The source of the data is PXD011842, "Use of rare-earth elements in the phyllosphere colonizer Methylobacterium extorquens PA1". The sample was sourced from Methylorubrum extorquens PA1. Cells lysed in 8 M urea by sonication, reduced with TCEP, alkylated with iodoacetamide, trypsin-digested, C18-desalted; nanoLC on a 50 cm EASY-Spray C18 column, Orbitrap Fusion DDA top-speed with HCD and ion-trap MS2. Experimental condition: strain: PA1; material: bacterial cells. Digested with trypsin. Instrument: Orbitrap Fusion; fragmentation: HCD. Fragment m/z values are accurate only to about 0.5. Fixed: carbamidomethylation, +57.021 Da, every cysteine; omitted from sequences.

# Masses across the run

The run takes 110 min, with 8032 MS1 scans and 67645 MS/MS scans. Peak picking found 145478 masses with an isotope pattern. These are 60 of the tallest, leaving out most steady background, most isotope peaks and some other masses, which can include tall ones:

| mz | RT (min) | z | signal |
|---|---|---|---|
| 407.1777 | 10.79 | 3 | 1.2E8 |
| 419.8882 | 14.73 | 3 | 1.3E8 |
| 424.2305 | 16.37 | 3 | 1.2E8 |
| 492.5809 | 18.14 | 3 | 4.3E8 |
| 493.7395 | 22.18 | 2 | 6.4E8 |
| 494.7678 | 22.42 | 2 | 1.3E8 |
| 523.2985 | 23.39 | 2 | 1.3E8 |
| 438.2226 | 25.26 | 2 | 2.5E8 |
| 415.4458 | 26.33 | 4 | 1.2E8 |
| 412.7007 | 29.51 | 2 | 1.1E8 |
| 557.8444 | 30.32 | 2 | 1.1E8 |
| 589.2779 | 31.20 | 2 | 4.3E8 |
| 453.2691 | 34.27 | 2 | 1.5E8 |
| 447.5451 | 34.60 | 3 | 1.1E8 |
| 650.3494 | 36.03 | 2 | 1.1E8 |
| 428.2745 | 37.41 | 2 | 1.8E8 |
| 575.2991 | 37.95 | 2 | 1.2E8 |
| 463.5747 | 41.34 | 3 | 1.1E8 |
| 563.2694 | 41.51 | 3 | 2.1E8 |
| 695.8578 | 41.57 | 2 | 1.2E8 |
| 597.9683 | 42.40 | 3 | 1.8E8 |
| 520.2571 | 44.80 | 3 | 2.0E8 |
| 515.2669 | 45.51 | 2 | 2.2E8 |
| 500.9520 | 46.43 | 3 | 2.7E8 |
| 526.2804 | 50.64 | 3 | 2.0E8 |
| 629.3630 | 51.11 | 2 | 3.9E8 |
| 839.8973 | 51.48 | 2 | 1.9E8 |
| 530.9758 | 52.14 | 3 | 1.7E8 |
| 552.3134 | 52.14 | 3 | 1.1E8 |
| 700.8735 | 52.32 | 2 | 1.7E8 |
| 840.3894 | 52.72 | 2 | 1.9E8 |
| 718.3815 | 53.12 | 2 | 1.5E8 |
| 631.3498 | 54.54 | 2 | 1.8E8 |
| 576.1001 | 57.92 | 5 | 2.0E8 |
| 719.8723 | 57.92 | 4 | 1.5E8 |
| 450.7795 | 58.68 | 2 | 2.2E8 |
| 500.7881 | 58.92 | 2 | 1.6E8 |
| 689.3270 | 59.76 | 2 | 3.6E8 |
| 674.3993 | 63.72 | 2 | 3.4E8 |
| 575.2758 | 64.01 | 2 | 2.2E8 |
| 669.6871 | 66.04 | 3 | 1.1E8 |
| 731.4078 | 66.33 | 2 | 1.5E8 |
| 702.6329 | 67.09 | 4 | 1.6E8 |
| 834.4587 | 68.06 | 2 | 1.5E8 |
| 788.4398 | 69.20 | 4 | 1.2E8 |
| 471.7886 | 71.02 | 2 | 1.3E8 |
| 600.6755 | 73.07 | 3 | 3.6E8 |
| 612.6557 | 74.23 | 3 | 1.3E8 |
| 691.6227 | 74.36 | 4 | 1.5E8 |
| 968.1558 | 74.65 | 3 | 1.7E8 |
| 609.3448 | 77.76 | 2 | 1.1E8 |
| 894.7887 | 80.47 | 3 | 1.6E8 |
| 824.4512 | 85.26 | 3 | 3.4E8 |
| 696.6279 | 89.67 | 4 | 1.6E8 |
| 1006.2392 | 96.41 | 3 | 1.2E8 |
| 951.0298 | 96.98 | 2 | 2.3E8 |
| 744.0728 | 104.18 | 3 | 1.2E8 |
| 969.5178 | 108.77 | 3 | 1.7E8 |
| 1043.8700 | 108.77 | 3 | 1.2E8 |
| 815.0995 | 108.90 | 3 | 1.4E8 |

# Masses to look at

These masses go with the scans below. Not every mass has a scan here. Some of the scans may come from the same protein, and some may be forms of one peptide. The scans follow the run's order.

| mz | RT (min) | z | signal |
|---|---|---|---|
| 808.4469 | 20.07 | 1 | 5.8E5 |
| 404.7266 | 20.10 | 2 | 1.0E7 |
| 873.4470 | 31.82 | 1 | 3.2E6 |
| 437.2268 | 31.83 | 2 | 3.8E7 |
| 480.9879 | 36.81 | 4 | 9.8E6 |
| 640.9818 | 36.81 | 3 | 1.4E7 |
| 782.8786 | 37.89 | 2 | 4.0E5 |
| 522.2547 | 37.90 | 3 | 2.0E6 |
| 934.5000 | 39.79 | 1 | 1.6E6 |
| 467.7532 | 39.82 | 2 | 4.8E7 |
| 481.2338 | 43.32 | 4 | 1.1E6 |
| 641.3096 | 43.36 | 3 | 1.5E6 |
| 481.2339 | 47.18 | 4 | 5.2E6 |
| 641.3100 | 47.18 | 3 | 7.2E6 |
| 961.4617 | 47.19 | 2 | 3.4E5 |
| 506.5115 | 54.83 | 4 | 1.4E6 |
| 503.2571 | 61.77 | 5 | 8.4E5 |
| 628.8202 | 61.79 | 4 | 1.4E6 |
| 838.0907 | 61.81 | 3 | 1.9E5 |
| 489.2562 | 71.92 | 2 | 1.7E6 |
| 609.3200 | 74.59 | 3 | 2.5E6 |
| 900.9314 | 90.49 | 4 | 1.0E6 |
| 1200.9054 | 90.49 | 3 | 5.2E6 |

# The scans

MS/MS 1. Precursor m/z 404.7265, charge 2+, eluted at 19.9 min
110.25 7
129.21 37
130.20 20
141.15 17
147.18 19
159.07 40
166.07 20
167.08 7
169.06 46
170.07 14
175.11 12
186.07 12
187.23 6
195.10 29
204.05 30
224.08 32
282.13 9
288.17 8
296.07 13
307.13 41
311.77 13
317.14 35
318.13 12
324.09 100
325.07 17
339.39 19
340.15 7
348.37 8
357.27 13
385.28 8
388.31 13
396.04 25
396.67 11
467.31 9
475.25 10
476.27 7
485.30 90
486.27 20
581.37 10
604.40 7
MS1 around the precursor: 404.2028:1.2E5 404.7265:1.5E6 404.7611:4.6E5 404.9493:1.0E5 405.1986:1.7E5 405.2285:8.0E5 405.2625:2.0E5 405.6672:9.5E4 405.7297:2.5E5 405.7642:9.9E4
Peak identities:
  147.18 y1
  204.05 y2
  317.14 y3
  388.31 y4
  485.30 y5
  311.77 y6^2
  324.09 b2
  129.21 y1-H2O
  186.07 y2-H2O
  604.40 y6-H2O
  296.07 a2
  396.04 prec-H2O^2
  110.25 imm H
  486.27 y5+i
Peptide matches: {"WHPAIGK": "secure"}

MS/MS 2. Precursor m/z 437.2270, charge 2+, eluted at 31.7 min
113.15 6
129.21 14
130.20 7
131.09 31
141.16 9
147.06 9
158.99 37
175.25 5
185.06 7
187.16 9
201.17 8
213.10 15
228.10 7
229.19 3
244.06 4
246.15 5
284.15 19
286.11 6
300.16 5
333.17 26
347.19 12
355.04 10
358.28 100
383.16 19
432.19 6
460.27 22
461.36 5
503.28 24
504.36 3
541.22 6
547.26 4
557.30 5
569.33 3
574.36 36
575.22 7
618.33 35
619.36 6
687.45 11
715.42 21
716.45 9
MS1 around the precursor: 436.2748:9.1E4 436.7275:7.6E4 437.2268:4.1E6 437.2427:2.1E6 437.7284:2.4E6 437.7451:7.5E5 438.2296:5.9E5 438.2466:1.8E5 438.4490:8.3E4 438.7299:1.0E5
Peak identities:
  147.06 y1
  333.17 y2
  432.19 y3
  503.28 y4
  618.33 y5
  715.42 y6
  358.28 y6^2
  541.22 b6
  141.16 b2-H2O
  131.09 a2
  228.10 a3
  504.36 y4+i
  619.36 y5+i
  716.45 y6+i
Peptide matches: {"ASPDAVWK": "secure"}

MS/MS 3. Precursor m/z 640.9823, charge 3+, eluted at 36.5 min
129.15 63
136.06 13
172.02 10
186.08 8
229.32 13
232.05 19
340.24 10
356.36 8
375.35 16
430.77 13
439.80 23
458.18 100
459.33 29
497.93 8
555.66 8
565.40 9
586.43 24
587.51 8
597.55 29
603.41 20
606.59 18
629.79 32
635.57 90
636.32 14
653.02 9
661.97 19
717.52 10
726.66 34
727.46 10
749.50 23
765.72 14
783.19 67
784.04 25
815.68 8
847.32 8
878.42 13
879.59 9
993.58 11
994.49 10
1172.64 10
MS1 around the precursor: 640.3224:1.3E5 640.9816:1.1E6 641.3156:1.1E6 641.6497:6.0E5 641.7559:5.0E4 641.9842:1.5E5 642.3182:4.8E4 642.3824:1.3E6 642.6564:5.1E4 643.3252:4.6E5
Peak identities:
  232.05 y2
  458.18 y4
  586.43 y5
  749.50 y6
  375.35 y6^2
  878.42 y7
  439.80 y7^2
  993.58 y8
  597.55 y10^2
  661.97 y11^2
  726.66 y12^2
  783.19 y13^2
  847.32 y14^2
  172.02 b2
  229.32 b3
  1172.64 b11
  653.02 y11-H2O^2
  717.52 y12-H2O^2
  340.24 b4-NH3
  136.06 imm Y
  459.33 y4+i
  587.51 y5+i
  879.59 y7+i
Peptide matches: {"NGGKLEESLDEYKPEGR": "secure"}

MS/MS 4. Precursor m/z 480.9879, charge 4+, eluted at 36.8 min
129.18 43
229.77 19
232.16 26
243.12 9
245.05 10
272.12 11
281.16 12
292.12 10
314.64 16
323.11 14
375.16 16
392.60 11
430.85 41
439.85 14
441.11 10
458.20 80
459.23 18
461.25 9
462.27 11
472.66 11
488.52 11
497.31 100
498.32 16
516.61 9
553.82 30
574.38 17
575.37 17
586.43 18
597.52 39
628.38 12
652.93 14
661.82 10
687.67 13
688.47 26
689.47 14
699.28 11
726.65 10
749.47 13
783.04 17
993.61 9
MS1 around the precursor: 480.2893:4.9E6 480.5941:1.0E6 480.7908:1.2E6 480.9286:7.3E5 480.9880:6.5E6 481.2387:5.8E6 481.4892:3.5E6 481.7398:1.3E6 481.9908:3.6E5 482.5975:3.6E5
The same neutral mass as scan 3, at another charge and at about the same time. The peaks in common include that scan's y5, y6, y7^2, y8, y10^2, y11^2, y12^2 and y13^2.
Peak identities:
  232.16 y2
  458.20 y4
  229.77 y4^2
  586.43 y5
  749.47 y6
  439.85 y7^2
  993.61 y8
  497.31 y8^2
  553.82 y9^2
  597.52 y10^2
  661.82 y11^2
  726.65 y12^2
  783.04 y13^2
  459.23 y4+i
Peptide matches: {"NGGKLEESLDEYKPEGR": "secure"}

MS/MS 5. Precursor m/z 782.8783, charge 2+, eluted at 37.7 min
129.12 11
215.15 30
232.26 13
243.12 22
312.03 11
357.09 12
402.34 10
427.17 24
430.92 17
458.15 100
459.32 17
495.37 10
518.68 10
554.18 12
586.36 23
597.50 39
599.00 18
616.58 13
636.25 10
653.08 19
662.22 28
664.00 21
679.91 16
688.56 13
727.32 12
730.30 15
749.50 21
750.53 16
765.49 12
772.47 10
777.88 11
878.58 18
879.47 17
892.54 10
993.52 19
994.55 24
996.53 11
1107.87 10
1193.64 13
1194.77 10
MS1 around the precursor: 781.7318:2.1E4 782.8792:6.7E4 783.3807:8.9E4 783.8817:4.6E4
Relative to scan 4, this peptide measures about 356.18 Da lighter. The peaks in common include that scan's y2, y4, y5, y6, y8, y10^2 and y11^2.
Peak identities:
  232.26 y2
  458.15 y4
  586.36 y5
  749.50 y6
  878.58 y7
  993.52 y8
  1193.64 y10
  597.50 y10^2
  662.22 y11^2
  243.12 b2
  215.15 a2
  1194.77 y10+i
Peptide matches: {"LEESLDEYKPEGR": "secure"}

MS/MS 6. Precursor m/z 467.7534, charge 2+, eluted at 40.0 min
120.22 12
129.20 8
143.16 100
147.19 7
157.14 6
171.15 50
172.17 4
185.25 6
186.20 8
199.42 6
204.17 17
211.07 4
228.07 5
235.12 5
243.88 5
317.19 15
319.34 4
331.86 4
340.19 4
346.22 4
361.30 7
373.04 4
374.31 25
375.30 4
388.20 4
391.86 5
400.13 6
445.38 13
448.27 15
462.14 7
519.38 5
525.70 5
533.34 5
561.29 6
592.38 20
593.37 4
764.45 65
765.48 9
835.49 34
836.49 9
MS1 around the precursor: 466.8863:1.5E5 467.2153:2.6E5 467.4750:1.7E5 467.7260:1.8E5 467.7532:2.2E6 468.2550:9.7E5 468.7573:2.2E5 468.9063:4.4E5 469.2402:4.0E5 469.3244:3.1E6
Peak identities:
  147.19 y1
  204.17 y2
  317.19 y3
  374.31 y4
  445.38 y5
  592.38 y6
  764.45 y8
  835.49 y9
  171.15 b2
  228.07 b3
  561.29 b6
  129.20 y1-H2O
  186.20 y2-H2O
  143.16 a2
  533.34 a6
  120.22 imm F
  375.30 y4+i
  593.37 y6+i
  765.48 y8+i
  836.49 y9+i
Peptide matches: {"VAGDFAGIGK": "secure"}

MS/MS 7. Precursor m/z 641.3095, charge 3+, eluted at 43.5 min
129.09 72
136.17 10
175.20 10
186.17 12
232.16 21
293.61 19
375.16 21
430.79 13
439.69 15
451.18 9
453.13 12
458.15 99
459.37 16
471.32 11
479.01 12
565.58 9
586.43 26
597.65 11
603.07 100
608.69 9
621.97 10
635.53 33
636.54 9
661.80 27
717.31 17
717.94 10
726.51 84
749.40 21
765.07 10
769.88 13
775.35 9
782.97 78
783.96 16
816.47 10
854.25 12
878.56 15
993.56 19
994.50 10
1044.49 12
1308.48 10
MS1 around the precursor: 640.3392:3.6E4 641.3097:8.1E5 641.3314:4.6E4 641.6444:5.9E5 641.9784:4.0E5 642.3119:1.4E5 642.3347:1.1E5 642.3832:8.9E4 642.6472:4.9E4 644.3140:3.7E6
Relative to scan 3, this peptide measures about 0.98 Da heavier. Recurring here: that scan's y6^2, y7, y7^2, y8, y10^2, y11^2, y12^2 and y13^2.
Peak identities:
  175.20 y1
  232.16 y2
  458.15 y4
  586.43 y5
  749.40 y6
  375.16 y6^2
  878.56 y7
  439.69 y7^2
  993.56 y8
  597.65 y10^2
  661.80 y11^2
  726.51 y12^2
  782.97 y13^2
  603.07 y16^3
  471.32 b5
  816.47 b8
  1044.49 b10
  717.31 y12-H2O^2
  453.13 b5-H2O
  635.53 prec-H2O^3
  136.17 imm Y
  994.50 y8+i
Peptide matches: {"N[+0.9840]GGKLEESLDEYKPEGR": "probable"}

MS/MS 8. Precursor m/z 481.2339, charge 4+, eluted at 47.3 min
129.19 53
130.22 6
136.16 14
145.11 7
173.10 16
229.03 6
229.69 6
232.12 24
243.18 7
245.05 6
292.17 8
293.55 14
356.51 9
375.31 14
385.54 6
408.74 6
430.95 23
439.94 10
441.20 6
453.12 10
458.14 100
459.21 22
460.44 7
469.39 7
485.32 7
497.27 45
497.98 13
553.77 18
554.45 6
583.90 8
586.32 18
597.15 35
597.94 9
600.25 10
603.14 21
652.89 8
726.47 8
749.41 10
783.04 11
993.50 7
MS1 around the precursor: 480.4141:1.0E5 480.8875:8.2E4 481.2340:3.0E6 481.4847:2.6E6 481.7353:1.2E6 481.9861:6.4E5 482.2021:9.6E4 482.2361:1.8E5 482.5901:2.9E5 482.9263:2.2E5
The same neutral mass as scan 7, in a different charge state, but 4 min later. Recurring here: scan 7's y6, y6^2, y7^2, y8, y10^2, y12^2, y13^2 and y16^3.
Peak identities:
  232.12 y2
  458.14 y4
  229.69 y4^2
  586.32 y5
  749.41 y6
  375.31 y6^2
  439.94 y7^2
  993.50 y8
  497.27 y8^2
  553.77 y9^2
  597.15 y10^2
  726.47 y12^2
  783.04 y13^2
  603.14 y16^3
  173.10 b2
  600.25 b6
  408.74 b8^2
  441.20 y4-NH3
  652.89 y11-H2O^2
  145.11 a2
  136.16 imm Y
  459.21 y4+i
Peptide matches: {"N[+0.9840]GGKLEESLDEYKPEGR": "probable"}

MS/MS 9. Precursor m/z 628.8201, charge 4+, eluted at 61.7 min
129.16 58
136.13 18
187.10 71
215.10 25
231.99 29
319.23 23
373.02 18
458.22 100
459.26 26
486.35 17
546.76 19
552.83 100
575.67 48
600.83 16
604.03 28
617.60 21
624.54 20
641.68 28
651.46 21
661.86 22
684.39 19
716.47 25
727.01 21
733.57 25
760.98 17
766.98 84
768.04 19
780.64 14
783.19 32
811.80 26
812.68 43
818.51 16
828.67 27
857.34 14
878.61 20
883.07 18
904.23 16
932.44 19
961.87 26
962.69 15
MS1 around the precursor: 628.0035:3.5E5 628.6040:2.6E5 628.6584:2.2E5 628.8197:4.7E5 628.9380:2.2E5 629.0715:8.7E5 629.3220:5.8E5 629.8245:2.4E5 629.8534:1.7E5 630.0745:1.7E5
Compared with scan 7, the neutral mass is about 590.34 Da heavier. Recurring here: scan 7's y2, y4, y7, y11^2 and y13^2.
Peak identities:
  231.99 y2
  458.22 y4
  878.61 y7
  661.86 y11^2
  783.19 y13^2
  904.23 y16^2
  961.87 y17^2
  641.68 y17^3
  766.98 y20^3
  215.10 b2
  651.46 b12-H2O^2
  187.10 a2
  624.54 prec-H2O^4
  136.13 imm Y
  459.26 y4+i
Peptide matches: {"TLTFKN[+0.9840]GGKLEESLDEYKPEGR": "uncertain"}

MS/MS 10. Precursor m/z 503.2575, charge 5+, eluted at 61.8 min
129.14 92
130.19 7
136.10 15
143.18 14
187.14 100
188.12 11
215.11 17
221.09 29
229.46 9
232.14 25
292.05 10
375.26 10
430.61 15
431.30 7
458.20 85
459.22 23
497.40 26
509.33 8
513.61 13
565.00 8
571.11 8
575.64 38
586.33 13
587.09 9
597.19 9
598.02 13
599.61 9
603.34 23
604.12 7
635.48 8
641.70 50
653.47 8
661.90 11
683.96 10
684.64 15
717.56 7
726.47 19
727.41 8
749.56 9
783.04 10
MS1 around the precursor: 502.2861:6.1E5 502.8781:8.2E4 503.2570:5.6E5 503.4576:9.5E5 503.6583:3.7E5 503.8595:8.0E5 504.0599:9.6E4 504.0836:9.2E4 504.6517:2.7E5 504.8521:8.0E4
Against scan 7, the neutral mass is about 590.34 Da heavier. Recurring here: that scan's y4, y5, y6, y6^2, y11^2, y12^2, y13^2 and y16^3.
Peak identities:
  232.14 y2
  458.20 y4
  586.33 y5
  749.56 y6
  375.26 y6^2
  497.40 y8^2
  661.90 y11^2
  726.47 y12^2
  783.04 y13^2
  565.00 y14^3
  603.34 y16^3
  641.70 y17^3
  215.11 b2
  717.56 y12-H2O^2
  187.14 a2
  136.10 imm Y
  459.22 y4+i
Peptide matches: {"TLTFKN[+0.9840]GGKLEESLDEYKPEGR": "probable"}

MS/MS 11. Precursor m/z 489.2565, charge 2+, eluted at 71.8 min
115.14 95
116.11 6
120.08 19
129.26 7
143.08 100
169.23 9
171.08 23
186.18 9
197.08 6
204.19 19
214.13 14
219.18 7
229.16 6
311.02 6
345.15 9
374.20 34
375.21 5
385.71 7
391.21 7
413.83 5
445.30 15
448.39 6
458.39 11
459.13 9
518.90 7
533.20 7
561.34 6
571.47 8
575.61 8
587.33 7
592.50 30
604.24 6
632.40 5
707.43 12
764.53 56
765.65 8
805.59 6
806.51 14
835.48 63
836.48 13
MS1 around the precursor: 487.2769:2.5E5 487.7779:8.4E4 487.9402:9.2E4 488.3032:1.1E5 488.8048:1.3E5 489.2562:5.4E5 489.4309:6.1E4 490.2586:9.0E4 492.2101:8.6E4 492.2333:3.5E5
Relative to scan 6, the neutral mass is about 43.01 Da heavier. The peaks in common include that scan's y2, y4, y5, y6, y8 and y9. Moved by the same mass: that scan's b2 to 214.13, b6 to 604.24.
Peak identities:
  204.19 y2
  374.20 y4
  445.30 y5
  592.50 y6
  707.43 y7
  764.53 y8
  835.48 y9
  143.08 b1
  214.13 b2
  533.20 b5
  604.24 b6
  129.26 y1-H2O
  587.33 b6-NH3
  115.14 a1
  186.18 a2 or y2-H2O
  120.08 imm F
  375.21 y4+i
  765.65 y8+i
  836.48 y9+i
Peptide matches: {"[+43.0058]-VAGDFAGIGK": "favoured"}

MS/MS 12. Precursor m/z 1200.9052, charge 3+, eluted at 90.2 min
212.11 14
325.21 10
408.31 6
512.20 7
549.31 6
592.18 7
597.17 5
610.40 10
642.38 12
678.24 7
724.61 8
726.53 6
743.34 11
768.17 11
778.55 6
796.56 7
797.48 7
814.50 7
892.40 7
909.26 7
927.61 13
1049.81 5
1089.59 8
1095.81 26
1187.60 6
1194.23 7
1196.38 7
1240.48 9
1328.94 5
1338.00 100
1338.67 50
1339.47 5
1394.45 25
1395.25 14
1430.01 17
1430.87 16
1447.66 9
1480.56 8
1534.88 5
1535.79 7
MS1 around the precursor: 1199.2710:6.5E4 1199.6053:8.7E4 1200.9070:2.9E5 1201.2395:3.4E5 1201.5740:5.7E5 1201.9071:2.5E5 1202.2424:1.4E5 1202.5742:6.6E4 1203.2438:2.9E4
Peak identities:
  549.31 y4
  678.24 y5
  1447.66 y13
  724.61 y13^2
  1534.88 y14
  768.17 y14^2
  1196.38 y22^2
  1338.00 y25^2
  892.40 y25^3
  1394.45 y26^2
  1430.01 y27^2
  1480.56 y28^2
  642.38 b6
  743.34 b7
  814.50 b8
  927.61 b9
  512.20 b5-NH3
  796.56 b8-H2O
  1089.59 y31-H2O^3 or y31-NH3^3
Peptide matches: {"MGEPNLTALPVSSYSATFTVSPEGDGSKVEWMGR": "probable"}

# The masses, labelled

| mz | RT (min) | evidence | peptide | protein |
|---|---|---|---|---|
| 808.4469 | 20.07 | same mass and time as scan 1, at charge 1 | WHPAIGK | mxaD |
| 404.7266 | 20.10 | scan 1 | WHPAIGK | mxaD |
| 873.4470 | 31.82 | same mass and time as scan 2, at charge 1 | ASPDAVWK | mxaD |
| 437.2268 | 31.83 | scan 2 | ASPDAVWK | mxaD |
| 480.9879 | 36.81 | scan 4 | NGGKLEESLDEYKPEGR | mxaD |
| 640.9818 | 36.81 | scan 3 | NGGKLEESLDEYKPEGR | mxaD |
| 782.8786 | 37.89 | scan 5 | LEESLDEYKPEGR | mxaD |
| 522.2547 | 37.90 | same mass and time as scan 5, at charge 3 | LEESLDEYKPEGR | mxaD |
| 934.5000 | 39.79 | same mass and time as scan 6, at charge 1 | VAGDFAGIGK | mxaD |
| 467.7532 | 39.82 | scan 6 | VAGDFAGIGK | mxaD |
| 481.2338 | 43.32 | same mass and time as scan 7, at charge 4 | N[+0.9840]GGKLEESLDEYKPEGR | mxaD |
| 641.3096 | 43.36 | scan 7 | N[+0.9840]GGKLEESLDEYKPEGR | mxaD |
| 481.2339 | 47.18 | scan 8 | N[+0.9840]GGKLEESLDEYKPEGR | mxaD |
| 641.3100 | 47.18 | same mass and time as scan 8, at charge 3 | N[+0.9840]GGKLEESLDEYKPEGR | mxaD |
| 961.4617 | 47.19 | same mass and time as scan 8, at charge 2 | N[+0.9840]GGKLEESLDEYKPEGR | mxaD |
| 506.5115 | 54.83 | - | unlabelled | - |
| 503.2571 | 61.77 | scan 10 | TLTFKN[+0.9840]GGKLEESLDEYKPEGR | mxaD |
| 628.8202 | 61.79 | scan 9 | TLTFKN[+0.9840]GGKLEESLDEYKPEGR (uncertain) | mxaD, if the peptide is right |
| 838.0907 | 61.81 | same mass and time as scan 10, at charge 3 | TLTFKN[+0.9840]GGKLEESLDEYKPEGR | mxaD |
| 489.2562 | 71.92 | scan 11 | [+43.0058]-VAGDFAGIGK (uncertain) | mxaD, if the peptide is right |
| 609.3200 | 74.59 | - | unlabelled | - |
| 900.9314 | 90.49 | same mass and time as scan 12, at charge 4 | MGEPNLTALPVSSYSATFTVSPEGDGSKVEWMGR | mxaD |
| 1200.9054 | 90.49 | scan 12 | MGEPNLTALPVSSYSATFTVSPEGDGSKVEWMGR | mxaD |

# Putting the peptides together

- Scans 1, 2, 3, 4, 5, 6, 7, 8, 10 and 12: 7 peptides of MxaD protein (mxaD, Q49142, Methylorubrum extorquens). These scans cover residues 35-59, 72-93 and 99-132 of its 176 residues. Scans 9 and 11 may belong here too.